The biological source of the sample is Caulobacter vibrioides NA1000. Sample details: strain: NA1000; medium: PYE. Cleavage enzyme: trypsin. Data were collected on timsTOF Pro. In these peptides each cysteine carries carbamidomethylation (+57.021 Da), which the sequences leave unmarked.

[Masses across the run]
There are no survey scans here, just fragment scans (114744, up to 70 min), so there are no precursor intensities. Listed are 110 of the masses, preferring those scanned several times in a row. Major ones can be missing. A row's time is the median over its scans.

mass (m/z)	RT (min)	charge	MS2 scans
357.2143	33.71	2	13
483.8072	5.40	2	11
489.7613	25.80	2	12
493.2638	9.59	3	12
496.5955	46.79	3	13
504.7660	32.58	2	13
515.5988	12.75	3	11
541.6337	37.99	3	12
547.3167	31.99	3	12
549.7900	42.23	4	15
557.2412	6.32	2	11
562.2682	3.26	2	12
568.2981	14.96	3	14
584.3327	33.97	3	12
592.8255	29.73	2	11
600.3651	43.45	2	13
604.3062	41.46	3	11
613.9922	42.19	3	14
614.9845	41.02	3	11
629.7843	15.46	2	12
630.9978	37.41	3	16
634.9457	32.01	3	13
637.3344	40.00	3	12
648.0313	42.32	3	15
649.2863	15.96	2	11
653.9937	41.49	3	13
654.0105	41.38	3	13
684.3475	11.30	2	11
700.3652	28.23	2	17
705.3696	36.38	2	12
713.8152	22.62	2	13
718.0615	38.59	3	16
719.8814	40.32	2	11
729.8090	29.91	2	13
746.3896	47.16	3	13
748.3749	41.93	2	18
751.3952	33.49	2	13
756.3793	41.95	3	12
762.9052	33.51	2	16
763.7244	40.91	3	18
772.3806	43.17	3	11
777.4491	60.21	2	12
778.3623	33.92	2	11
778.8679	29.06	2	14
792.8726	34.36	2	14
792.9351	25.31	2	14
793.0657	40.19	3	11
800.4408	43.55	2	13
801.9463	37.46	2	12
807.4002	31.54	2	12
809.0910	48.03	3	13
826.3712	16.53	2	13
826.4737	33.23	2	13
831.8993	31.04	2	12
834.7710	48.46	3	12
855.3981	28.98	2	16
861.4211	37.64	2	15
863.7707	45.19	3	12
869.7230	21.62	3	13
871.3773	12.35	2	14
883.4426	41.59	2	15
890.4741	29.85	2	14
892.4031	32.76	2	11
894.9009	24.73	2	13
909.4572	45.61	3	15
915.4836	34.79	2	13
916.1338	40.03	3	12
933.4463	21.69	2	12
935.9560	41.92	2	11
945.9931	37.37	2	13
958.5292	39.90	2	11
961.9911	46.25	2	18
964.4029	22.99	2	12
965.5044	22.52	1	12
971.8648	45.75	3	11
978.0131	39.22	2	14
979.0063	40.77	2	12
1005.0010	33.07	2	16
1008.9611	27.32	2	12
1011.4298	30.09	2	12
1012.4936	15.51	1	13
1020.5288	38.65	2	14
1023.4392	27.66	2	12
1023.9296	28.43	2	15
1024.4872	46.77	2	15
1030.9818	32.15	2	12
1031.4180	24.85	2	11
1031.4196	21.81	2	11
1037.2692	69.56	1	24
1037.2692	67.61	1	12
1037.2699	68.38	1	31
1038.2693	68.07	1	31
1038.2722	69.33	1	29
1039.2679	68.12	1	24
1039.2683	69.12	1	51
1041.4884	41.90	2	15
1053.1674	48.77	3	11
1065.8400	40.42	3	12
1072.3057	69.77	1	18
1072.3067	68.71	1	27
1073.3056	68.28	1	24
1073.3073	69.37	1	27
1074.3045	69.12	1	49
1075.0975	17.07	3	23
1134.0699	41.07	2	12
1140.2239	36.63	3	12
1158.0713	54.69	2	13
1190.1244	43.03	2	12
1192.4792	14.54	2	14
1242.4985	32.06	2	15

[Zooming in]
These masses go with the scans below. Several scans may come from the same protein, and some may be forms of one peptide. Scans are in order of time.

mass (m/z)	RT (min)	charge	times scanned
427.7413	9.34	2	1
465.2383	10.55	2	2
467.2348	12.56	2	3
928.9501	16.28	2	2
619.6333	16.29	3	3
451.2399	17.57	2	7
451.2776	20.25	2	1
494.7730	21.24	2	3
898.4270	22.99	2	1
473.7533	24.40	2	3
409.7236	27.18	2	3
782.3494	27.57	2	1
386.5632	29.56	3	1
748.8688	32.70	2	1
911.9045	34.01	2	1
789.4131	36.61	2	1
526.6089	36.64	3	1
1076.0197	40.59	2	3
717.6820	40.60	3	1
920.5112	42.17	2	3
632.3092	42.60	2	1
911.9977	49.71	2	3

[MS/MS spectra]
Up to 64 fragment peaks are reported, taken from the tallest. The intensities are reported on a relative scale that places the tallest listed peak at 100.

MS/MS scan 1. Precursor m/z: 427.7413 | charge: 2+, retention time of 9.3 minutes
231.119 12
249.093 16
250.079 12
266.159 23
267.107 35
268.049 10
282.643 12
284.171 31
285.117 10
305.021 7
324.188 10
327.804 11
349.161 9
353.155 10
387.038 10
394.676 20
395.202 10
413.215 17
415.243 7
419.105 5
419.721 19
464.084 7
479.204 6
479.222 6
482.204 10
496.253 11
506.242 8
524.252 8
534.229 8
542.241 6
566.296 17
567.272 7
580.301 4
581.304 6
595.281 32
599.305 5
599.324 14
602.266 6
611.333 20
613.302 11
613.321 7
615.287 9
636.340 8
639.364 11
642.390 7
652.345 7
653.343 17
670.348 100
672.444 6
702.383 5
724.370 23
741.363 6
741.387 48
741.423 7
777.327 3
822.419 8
Proposed peptide: IAASVEHK
Confidence in the match: firm, 99%
Peak annotations: y2 = 284.171, y3 = 413.215, y5 = 599.324, y6 = 670.348, y7 = 741.387, y2-H2O = 266.159, y3-H2O = 395.202, y5-H2O = 581.304, y6-H2O = 652.345, y7-NH3 = 724.370

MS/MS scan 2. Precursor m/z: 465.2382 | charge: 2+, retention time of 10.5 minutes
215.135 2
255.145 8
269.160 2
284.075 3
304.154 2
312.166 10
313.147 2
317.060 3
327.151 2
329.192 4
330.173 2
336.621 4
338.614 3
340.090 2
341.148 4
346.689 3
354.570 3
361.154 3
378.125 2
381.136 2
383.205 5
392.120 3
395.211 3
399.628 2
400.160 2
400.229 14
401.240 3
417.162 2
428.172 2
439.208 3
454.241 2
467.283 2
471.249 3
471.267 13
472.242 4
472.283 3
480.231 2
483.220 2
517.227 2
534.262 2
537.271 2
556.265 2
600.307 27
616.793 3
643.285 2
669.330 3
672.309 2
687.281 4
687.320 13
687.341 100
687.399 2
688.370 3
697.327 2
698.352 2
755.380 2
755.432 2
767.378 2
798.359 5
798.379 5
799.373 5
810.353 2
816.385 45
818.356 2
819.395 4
Proposed peptide: IESEAAGPR
Confidence in the match: firm, 99%
Peak annotations: y3 = 329.192, y4 = 400.229, y5 = 471.267, y6 = 600.307, y7 = 687.341, y8 = 816.385, y2-NH3 = 255.145, y3-NH3 = 312.166, y4-NH3 = 383.205, y5-NH3 = 454.241, y7-H2O = 669.330, y8-H2O = 798.379, internal ESEA = 417.162

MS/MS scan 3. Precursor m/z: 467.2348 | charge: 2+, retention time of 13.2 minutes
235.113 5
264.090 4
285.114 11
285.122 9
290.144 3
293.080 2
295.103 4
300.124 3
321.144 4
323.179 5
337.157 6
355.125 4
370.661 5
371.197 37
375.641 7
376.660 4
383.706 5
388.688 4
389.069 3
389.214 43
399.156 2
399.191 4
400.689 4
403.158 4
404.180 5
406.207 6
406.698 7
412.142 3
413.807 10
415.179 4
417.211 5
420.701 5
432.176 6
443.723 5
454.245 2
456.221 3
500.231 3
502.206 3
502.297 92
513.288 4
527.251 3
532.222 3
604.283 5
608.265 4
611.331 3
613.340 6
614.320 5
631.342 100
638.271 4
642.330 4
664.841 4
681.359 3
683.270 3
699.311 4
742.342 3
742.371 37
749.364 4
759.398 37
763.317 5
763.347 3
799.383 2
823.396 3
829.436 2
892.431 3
Proposed peptide: SSQELVDR
Confidence in the match: firm, 99%
Peak annotations: y2 = 290.144, y3 = 389.214, y4 = 502.297, y5 = 631.342, y6 = 759.398, b4 = 432.176, y3-H2O = 371.197, y5-H2O = 613.340, y5-NH3 = 614.320, y6-NH3 = 742.371, b3-H2O = 285.122, b5-H2O = 527.251, a4 = 404.180

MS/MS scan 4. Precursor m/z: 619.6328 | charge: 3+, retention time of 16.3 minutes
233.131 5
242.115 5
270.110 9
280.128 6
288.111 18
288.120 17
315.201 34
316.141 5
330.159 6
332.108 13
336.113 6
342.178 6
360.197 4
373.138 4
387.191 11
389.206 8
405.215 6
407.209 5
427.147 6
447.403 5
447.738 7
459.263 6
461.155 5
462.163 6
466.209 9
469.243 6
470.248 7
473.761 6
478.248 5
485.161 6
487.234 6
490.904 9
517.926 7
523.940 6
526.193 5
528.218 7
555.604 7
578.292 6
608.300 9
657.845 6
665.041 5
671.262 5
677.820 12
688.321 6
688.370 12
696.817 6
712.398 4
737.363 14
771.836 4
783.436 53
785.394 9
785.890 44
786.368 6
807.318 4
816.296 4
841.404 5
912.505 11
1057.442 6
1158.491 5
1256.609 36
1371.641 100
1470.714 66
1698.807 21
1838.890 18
Proposed peptide: GTEVVDTDEQPGKADPAK
Confidence in the match: good, 90%
Peak annotations: y3 = 315.201, y8 = 783.436, y11++ = 578.292, y12 = 1256.609, y13 = 1371.641, y14 = 1470.714, y15++ = 785.394, y16 = 1698.807, b3 = 288.120, b4 = 387.191, b15++ = 771.836, y9-NH3++ = 447.738, y13-NH3++ = 677.820, y16-NH3++ = 841.404, b3-H2O = 270.110, b10-NH3 = 1057.442, internal DTD = 332.108, internal DEQ = 373.138, internal DTDE = 461.155, internal PGKAD = 469.243

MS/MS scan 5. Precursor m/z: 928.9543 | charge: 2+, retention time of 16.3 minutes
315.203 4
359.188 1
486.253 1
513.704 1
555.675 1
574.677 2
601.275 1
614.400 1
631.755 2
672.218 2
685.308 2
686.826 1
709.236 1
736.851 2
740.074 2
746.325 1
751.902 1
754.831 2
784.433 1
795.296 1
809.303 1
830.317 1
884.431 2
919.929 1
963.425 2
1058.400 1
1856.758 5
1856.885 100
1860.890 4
Proposed peptide: GTEVVDTDEQPGKADPAK
Confidence in the match: tentative, 60%
Other contenders: something else [tentative, 40%]
Peak annotations: y3 = 315.203, b5 = 486.253, b6 = 601.275, prec-H2O++ = 919.929, prec = 1856.885

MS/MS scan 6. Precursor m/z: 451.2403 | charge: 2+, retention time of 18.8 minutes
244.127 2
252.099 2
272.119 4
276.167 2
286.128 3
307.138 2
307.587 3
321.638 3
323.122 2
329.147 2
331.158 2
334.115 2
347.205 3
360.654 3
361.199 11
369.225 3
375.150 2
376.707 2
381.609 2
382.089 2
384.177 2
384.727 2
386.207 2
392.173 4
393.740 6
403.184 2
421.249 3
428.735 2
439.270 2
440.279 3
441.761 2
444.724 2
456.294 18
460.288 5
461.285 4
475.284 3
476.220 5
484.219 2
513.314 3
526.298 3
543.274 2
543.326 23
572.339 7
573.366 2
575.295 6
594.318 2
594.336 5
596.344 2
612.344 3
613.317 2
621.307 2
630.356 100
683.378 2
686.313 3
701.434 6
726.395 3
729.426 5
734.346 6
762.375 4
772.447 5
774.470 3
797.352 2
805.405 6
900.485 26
Proposed peptide: DGVSSPALR
Confidence in the match: good, 90%
Peak annotations: y4 = 456.294, y5 = 543.326, y6 = 630.356, y7 = 729.426, y4-NH3 = 439.270, y5-NH3 = 526.298, y6-H2O = 612.344, y8-H2O++ = 384.727, a3 = 244.127

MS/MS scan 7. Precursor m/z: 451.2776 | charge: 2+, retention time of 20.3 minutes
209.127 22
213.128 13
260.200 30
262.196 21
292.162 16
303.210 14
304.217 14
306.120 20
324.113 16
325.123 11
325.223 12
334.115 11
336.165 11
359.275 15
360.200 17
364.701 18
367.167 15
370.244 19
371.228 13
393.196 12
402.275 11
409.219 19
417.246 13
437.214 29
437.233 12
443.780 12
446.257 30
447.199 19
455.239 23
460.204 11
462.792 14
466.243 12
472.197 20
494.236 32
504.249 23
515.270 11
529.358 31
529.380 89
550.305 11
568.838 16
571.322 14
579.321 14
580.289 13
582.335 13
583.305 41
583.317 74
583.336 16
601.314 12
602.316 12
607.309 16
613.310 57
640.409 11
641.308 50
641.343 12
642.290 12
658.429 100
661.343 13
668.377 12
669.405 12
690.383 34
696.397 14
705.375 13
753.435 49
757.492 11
Proposed peptide: SGVELLKR
Confidence in the match: good, 95%
Peak annotations: y2 = 303.210, y4 = 529.380, y5 = 658.429, y6 = 757.492, y5-H2O = 640.409, y6-H2O++ = 370.244

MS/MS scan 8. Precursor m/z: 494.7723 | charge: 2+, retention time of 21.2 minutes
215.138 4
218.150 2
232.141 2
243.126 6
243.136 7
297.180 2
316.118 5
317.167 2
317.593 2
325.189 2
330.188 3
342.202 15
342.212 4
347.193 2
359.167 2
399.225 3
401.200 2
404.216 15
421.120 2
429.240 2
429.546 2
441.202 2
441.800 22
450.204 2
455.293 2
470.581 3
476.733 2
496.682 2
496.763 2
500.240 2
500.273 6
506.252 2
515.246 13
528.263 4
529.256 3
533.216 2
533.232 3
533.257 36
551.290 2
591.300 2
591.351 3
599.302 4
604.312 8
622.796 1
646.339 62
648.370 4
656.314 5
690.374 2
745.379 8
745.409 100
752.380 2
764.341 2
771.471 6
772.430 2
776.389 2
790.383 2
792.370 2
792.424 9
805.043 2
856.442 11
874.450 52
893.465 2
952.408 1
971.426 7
Proposed peptide: unassigned
Part of the spectrum fits: IEVIEGEAK [z=2] - y2 = 218.150, b2 = 243.136, b3 = 342.202, y3 = 347.193, y4 = 404.216, y5 = 533.257, y6 = 646.339, y7 = 745.409, y8 = 874.450

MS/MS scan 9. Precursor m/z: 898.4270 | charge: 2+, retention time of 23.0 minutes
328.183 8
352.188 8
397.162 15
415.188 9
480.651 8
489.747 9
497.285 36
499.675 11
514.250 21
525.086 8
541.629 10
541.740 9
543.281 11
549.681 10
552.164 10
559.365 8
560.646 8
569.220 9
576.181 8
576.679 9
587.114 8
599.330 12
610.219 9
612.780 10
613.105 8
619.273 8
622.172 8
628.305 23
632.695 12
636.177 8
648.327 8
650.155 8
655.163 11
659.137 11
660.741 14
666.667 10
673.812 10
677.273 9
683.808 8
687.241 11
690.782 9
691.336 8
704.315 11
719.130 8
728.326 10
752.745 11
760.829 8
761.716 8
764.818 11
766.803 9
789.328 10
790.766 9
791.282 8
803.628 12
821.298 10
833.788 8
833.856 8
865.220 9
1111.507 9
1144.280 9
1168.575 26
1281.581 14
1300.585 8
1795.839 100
Proposed peptide: ADVEVNGPEADTTPGAPR
Confidence in the match: tentative, 60%
Other contenders: something else [tentative, 40%]
Peak annotations: y5 = 497.285, y12 = 1168.575, y14++ = 691.336, b4 = 415.188, b5 = 514.250, b6 = 628.305, b13-H2O = 1281.581

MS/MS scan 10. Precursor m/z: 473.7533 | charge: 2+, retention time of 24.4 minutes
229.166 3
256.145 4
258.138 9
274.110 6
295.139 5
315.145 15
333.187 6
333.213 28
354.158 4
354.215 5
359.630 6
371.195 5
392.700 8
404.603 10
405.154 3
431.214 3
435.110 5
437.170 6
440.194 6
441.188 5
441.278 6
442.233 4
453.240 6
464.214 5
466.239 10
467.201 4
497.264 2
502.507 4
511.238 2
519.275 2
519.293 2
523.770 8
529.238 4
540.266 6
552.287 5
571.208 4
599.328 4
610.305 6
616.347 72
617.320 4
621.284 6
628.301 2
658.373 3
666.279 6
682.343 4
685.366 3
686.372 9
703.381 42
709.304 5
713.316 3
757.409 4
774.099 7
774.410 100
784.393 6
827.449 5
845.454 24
Proposed peptide: TAASPWSVK
Confidence in the match: firm, 99%
Peak annotations: y3 = 333.213, y4 = 519.293, y5 = 616.347, y6 = 703.381, y7 = 774.410, y8 = 845.454, y6-H2O = 685.366, y8-H2O = 827.449

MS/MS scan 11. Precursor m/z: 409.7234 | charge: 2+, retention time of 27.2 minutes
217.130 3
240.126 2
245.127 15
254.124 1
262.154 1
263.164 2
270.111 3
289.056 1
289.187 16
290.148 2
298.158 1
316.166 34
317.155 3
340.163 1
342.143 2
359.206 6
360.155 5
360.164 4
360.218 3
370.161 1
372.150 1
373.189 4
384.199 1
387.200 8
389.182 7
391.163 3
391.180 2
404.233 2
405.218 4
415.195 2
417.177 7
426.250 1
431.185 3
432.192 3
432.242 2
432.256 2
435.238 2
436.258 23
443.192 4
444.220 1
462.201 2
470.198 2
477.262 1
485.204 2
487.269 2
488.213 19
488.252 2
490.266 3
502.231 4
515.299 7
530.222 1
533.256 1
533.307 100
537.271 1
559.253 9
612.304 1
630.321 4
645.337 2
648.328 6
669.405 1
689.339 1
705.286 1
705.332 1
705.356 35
Proposed peptide: LGDPFAAK
Confidence in the match: firm, 99%
Peak annotations: y3 = 289.187, y4 = 436.258, y5 = 533.307, y6 = 648.328, y7 = 705.356, y6-H2O = 630.321, internal PF = 245.127, internal GDP = 270.111, internal FAA = 290.148, internal PFA = 316.166, internal DPF = 360.155, internal PFAA = 387.200, internal GDPF = 417.177

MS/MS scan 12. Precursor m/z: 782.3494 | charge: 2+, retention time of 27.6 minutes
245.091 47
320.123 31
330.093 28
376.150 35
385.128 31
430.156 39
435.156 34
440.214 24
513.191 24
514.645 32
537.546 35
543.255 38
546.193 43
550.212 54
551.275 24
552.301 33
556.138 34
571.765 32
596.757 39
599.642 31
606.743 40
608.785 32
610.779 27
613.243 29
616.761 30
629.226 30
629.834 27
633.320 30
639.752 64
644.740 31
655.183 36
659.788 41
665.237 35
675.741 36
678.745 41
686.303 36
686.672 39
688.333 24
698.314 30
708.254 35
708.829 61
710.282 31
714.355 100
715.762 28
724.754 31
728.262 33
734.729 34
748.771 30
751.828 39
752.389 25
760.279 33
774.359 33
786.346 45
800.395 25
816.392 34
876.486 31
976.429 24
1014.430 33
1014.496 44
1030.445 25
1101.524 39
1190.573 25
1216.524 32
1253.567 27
Proposed peptide: FAEDSAQTYQFTR
Confidence in the match: speculative, 35%
Other contenders: something else [fair, 65%]
Peak annotations: y5 = 714.355, y8 = 1014.496, y9 = 1101.524, y9++ = 551.275, y10++ = 608.785, y12++ = 708.829, b5 = 550.212

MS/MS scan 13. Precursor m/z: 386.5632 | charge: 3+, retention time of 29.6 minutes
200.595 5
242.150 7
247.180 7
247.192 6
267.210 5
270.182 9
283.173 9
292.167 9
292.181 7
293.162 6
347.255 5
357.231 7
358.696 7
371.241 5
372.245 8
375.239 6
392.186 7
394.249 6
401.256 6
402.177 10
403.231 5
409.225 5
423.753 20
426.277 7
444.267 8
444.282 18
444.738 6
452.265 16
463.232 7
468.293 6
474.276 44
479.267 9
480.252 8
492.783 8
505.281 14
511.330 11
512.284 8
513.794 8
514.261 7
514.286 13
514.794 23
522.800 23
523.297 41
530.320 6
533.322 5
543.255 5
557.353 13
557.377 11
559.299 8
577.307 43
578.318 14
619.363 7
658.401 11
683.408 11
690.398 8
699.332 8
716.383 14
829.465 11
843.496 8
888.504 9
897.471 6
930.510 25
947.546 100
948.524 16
Proposed peptide: IPTLRPAFSR
Confidence in the match: firm, 99%
Peak annotations: y3 = 409.225, y4 = 480.252, y5 = 577.307, y7++ = 423.753, y8 = 947.546, y8++ = 474.276, y9++ = 522.800, b7++ = 375.239, y3-NH3 = 392.186, y4-NH3 = 463.232, y5-H2O = 559.299, y6-NH3 = 716.383, y6-NH3++ = 358.696, y7-NH3 = 829.465, y8-NH3 = 930.510, y9-H2O++ = 513.794, y9-NH3++ = 514.286, internal TLR = 371.241, internal PTLR = 468.293

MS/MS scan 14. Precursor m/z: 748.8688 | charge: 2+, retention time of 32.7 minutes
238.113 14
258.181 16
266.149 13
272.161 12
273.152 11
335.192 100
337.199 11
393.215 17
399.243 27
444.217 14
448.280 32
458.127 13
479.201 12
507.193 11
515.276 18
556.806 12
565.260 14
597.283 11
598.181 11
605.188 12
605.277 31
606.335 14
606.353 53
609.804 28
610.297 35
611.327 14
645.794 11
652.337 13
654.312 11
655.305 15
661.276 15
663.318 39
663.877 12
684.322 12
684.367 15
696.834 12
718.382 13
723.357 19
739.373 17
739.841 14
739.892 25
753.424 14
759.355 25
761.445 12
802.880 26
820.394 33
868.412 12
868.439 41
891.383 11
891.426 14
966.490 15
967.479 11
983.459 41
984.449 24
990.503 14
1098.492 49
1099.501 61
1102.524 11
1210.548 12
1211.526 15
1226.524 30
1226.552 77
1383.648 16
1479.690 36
Proposed peptide: LGVQDDDFGTISTK picked at isotope +1
Confidence in the match: good, 90%
Peak annotations: y3 = 335.192, y4 = 448.280, y6 = 606.353, y7 = 753.424, y8 = 868.439, y9 = 983.459, y10 = 1098.492, y11 = 1226.552, y12++ = 663.318, y11-NH3++ = 605.277, y12-H2O++ = 654.312, prec-H2O++ = 739.373, prec-NH3++ = 739.841, internal GTI = 272.161, y10 M+1 = 1099.501
Probable co-eluting peptide: DYPMVAPNYAEAR [z=2] - b4 = 507.193, y7 = 820.394, y8 = 891.426, y9 = 990.503

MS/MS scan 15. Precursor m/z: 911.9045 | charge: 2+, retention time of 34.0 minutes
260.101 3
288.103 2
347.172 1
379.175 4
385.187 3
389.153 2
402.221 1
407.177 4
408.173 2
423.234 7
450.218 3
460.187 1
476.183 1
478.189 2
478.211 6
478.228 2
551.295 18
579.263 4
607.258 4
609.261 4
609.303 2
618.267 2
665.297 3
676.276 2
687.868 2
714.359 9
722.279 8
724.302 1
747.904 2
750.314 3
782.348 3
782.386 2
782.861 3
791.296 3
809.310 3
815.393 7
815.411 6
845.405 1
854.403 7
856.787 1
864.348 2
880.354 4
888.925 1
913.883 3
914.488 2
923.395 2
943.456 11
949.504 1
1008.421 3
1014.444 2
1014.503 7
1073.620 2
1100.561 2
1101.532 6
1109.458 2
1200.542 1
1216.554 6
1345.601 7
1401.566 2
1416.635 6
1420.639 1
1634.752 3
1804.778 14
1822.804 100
Proposed peptide: MGAFAEDSAQTYQFTR
Confidence in the match: firm, 99%
Peak annotations: y3 = 423.234, y4 = 551.295, y5 = 714.359, y6 = 815.411, y7 = 943.456, y8 = 1014.503, y9 = 1101.532, y10 = 1216.554, y11 = 1345.601, y12 = 1416.635, y13++ = 782.348, y14 = 1634.752, b3 = 260.101, b4 = 407.177, b5 = 478.211, b6 = 607.258, b7 = 722.279, b8 = 809.310, b9 = 880.354, b10 = 1008.421, b11 = 1109.458, b8-H2O = 791.296, a5 = 450.218, a6 = 579.263, prec = 1822.804, internal GAFA = 347.172

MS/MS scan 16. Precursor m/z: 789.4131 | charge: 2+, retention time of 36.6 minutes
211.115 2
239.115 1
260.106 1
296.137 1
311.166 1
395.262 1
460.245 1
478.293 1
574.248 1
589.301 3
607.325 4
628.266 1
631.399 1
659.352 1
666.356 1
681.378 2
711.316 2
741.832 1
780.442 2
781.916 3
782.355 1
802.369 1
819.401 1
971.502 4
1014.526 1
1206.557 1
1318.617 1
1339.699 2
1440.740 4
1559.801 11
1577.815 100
Proposed peptide: HTGPLTPDAAEDLLK
Confidence in the match: good, 90%
Peak annotations: y9 = 971.502, y13 = 1339.699, y14 = 1440.740, b2 = 239.115, b3 = 296.137, b6 = 607.325, b8 = 819.401, b13 = 1318.617, b6-H2O = 589.301, prec = 1577.815

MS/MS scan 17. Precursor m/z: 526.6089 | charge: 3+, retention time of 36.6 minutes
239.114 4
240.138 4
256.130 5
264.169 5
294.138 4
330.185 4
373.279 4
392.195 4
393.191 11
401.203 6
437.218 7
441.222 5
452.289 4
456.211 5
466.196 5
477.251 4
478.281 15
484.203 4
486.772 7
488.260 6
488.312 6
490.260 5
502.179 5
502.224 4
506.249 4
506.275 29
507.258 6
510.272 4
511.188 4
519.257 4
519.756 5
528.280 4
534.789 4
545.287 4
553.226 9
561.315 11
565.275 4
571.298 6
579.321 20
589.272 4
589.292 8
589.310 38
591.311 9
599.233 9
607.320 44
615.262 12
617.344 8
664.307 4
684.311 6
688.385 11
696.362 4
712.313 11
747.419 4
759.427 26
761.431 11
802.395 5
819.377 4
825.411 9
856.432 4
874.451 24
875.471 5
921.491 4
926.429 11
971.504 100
The same neutral mass as scan 16, at another charge and at about the same time. Shared peaks include that scan's b2, b6 and y9.
Proposed peptide: HTGPLTPDAAEDLLK
Confidence in the match: firm, 99%
Peak annotations: y3 = 373.279, y4 = 488.312, y5 = 617.344, y6 = 688.385, y7 = 759.427, y8 = 874.451, y9 = 971.504, b2 = 239.114, b4 = 393.191, b5 = 506.275, b6 = 607.320, y8-H2O = 856.432, y9-H2O++ = 477.251, b5-H2O = 488.260, b6-H2O = 589.310, b8-H2O++ = 401.203, a5 = 478.281, a6 = 579.321, internal TGP = 256.130, internal PDAAE = 484.203, internal PDAAED = 599.233

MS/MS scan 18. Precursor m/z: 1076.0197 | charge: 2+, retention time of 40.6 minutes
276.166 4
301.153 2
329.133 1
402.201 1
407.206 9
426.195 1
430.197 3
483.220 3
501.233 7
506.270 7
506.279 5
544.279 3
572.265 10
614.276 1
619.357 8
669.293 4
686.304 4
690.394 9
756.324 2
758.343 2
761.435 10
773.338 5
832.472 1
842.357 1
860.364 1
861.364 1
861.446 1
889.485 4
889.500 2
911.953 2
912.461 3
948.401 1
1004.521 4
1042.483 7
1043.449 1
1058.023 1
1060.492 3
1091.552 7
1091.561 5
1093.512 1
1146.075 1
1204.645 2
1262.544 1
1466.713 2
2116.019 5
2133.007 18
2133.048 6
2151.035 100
Proposed peptide: DGGVTAANSSSISDGAAALVMTR
Confidence in the match: firm, 99%
Peak annotations: y2 = 276.166, y3 = 407.206, y4 = 506.279, y5 = 619.357, y6 = 690.394, y7 = 761.435, y8 = 832.472, y9 = 889.485, y10 = 1004.521, y11 = 1091.552, y12 = 1204.645, y19++ = 911.953, b5 = 430.197, b6 = 501.233, b7 = 572.265, b8 = 686.304, b9 = 773.338, b10 = 860.364, b12 = 1060.492, b14 = 1262.544, b6-H2O = 483.220, b8-NH3 = 669.293, b9-NH3 = 756.324, b10-H2O = 842.357, b12-H2O = 1042.483, b12-NH3 = 1043.449, a5 = 402.201, prec = 2151.035, b10 M+1 = 861.364, y19++ M+1 = 912.461

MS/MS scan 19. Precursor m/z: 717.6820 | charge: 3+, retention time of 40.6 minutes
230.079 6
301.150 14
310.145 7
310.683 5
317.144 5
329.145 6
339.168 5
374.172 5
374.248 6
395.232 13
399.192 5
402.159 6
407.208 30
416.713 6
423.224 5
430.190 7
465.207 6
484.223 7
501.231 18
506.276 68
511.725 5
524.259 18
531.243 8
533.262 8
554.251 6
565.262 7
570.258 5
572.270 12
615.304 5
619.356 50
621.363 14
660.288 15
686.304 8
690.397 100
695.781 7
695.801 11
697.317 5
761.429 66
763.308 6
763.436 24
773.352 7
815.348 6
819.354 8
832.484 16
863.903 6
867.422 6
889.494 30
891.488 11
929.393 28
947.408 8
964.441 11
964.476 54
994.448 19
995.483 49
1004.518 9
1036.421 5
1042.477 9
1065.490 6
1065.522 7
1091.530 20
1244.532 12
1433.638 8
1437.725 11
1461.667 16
The same neutral mass as scan 18, at another charge and at about the same time. Recurring here: scan 18's y4, y5, y6, y7, y8, y9, y10 and y11.
Proposed peptide: DGGVTAANSSSISDGAAALVMTR
Confidence in the match: firm, 99%
Peak annotations: y3 = 407.208, y4 = 506.276, y5 = 619.356, y6 = 690.397, y7 = 761.429, y8 = 832.484, y9 = 889.494, y10 = 1004.518, y11 = 1091.530, b3 = 230.079, b4 = 329.145, b5 = 430.190, b6 = 501.231, b7 = 572.270, b8 = 686.304, b9 = 773.352, b11 = 947.408, b17 = 1461.667, b7-H2O = 554.251, b11-H2O = 929.393, b12-H2O = 1042.477, b14-H2O = 1244.532, a4 = 301.150

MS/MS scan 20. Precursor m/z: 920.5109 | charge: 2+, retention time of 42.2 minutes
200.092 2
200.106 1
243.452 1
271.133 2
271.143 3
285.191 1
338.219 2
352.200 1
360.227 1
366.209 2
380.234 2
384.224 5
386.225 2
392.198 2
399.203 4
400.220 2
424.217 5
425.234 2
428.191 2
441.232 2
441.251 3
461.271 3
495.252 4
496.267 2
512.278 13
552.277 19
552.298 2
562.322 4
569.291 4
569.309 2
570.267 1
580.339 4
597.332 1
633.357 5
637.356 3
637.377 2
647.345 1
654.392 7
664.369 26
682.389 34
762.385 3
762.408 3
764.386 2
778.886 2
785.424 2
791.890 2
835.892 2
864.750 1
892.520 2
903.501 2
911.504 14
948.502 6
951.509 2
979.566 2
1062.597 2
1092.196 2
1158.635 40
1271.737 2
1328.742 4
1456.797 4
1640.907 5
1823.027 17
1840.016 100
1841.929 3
Proposed peptide: QAALGAGLPLSVEATTVNK
Confidence in the match: firm, 99%
Peak annotations: y3 = 360.227, y4 = 461.271, y5 = 562.322, y6 = 633.357, y7 = 762.408, y9 = 948.502, y11 = 1158.635, y12 = 1271.737, y13 = 1328.742, y15 = 1456.797, y17 = 1640.907, b2 = 200.106, b3 = 271.143, b4 = 384.224, b5 = 441.251, b6 = 512.278, b7 = 569.309, b8 = 682.389, b10 = 892.520, b11 = 979.566, b4-H2O = 366.209, b5-NH3 = 424.217, b6-NH3 = 495.252, b7-NH3 = 552.277, b8-H2O = 664.369, a8 = 654.392, prec-H2O++ = 911.504, prec = 1840.016

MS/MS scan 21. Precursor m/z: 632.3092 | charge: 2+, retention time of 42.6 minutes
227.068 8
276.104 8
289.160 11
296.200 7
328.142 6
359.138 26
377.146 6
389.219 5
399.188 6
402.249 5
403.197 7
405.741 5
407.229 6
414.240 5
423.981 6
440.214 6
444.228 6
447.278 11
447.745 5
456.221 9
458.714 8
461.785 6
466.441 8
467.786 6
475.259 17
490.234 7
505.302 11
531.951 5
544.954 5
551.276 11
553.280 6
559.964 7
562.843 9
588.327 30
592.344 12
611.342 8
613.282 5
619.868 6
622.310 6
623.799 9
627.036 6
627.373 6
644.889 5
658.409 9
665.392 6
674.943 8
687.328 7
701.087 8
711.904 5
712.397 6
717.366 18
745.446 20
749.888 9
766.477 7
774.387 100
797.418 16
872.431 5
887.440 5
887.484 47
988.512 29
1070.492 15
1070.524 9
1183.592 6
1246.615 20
Proposed peptide: SGMTLGEWLNR
Confidence in the match: firm, 99%
Peak annotations: y2 = 289.160, y3 = 402.249, y4 = 588.327, y5 = 717.366, y6 = 774.387, y7 = 887.484, y8 = 988.512, b3 = 276.104, b4 = 377.146, b5 = 490.234, y9-H2O++ = 551.276, b4-H2O = 359.138, prec-NH3++ = 623.799

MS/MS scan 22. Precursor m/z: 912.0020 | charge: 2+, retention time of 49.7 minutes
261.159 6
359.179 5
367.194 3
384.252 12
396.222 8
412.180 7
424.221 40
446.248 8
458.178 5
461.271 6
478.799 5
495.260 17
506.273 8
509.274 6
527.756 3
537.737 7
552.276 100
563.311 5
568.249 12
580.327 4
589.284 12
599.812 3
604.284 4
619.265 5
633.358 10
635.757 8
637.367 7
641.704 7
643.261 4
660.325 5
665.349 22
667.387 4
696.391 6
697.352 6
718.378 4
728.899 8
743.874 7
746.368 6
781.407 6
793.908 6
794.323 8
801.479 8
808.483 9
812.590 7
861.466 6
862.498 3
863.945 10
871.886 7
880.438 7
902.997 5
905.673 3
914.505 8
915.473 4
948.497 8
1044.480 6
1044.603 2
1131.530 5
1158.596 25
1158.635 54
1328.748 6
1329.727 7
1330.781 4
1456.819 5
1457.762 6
Relative to scan 20, this peptide measures about 17.02 Da lighter. Shared peaks include that scan's y4, y6, y9, y11, y13 and y15. Shifted by that mass: that scan's b6 to 495.260.
Proposed peptide: [Gln->pyro-Glu]-QAALGAGLPLSVEATTVNK
Confidence in the match: firm, 99%
Peak annotations: y2 = 261.159, y4 = 461.271, y6 = 633.358, y8 = 861.466, y9 = 948.497, y11 = 1158.635, y13 = 1328.748, y15 = 1456.819, y15++ = 728.899, b4 = 367.194, b5 = 424.221, b6 = 495.260, b7 = 552.276, b8 = 665.349, a5 = 396.222, a8 = 637.367, prec-H2O++ = 902.997

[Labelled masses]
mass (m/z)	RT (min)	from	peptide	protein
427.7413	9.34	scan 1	IAASVEHK	podJ
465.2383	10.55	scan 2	IESEAAGPR	podJ
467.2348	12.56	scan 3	SSQELVDR	podJ
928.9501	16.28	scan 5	GTEVVDTDEQPGKADPAK (uncertain)	Acetyl-CoA acetyltransferase (A0A0H3C4Z7), if the peptide is right
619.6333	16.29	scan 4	GTEVVDTDEQPGKADPAK	Acetyl-CoA acetyltransferase (A0A0H3C4Z7)
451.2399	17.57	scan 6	DGVSSPALR	podJ
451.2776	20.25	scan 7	SGVELLKR	podJ
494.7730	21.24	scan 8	unknown	-
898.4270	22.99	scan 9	ADVEVNGPEADTTPGAPR (uncertain)	podJ, if the peptide is right
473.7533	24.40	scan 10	TAASPWSVK	podJ
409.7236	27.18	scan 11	LGDPFAAK	Thiol:disulfide interchange protein tlpA (A0A0H3CED5)
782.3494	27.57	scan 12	FAEDSAQTYQFTR (only a guess)	Acetyl-CoA acetyltransferase (A0A0H3C4Z7), if the peptide is right
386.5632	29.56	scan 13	IPTLRPAFSR	Acetyl-CoA acetyltransferase (A0A0H3C4Z7)
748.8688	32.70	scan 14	LGVQDDDFGTISTK picked at isotope +1	pstA
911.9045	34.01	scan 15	MGAFAEDSAQTYQFTR	Acetyl-CoA acetyltransferase (A0A0H3C4Z7)
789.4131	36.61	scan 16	HTGPLTPDAAEDLLK	Thiol:disulfide interchange protein tlpA (A0A0H3CED5)
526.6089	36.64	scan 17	HTGPLTPDAAEDLLK	Thiol:disulfide interchange protein tlpA (A0A0H3CED5)
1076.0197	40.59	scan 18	DGGVTAANSSSISDGAAALVMTR	Acetyl-CoA acetyltransferase (A0A0H3C4Z7)
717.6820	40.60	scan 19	DGGVTAANSSSISDGAAALVMTR	Acetyl-CoA acetyltransferase (A0A0H3C4Z7)
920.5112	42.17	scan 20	QAALGAGLPLSVEATTVNK	Acetyl-CoA acetyltransferase (A0A0H3C4Z7)
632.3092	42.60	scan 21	SGMTLGEWLNR	podJ
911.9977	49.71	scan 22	[Gln->pyro-Glu]-QAALGAGLPLSVEATTVNK	Acetyl-CoA acetyltransferase (A0A0H3C4Z7)

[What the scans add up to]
- Scans 1, 2, 3, 6, 7, 10 and 21: 7 peptides of Localization factor PodJL (podJ, B8GXA0). These scans cover residues 2-10, 27-37, 157-165, 360-367, 429-436, 743-750 and 935-943 of its 974 residues. Scan 9 may belong here too.
- Scans 4, 13, 15, 18, 19, 20 and 22: 5 peptides of Acetyl-CoA acetyltransferase (CCNA_00938, A0A0H3C4Z7). These scans cover residues 71-89, 161-176 and 213-263 of its 395 residues. Scans 5 and 12 may belong here too.
- Scans 11, 16 and 17: 2 peptides of Thiol:disulfide interchange protein tlpA (CCNA_03788, A0A0H3CED5). These scans cover residues 113-120 and 153-167 of its 170 residues.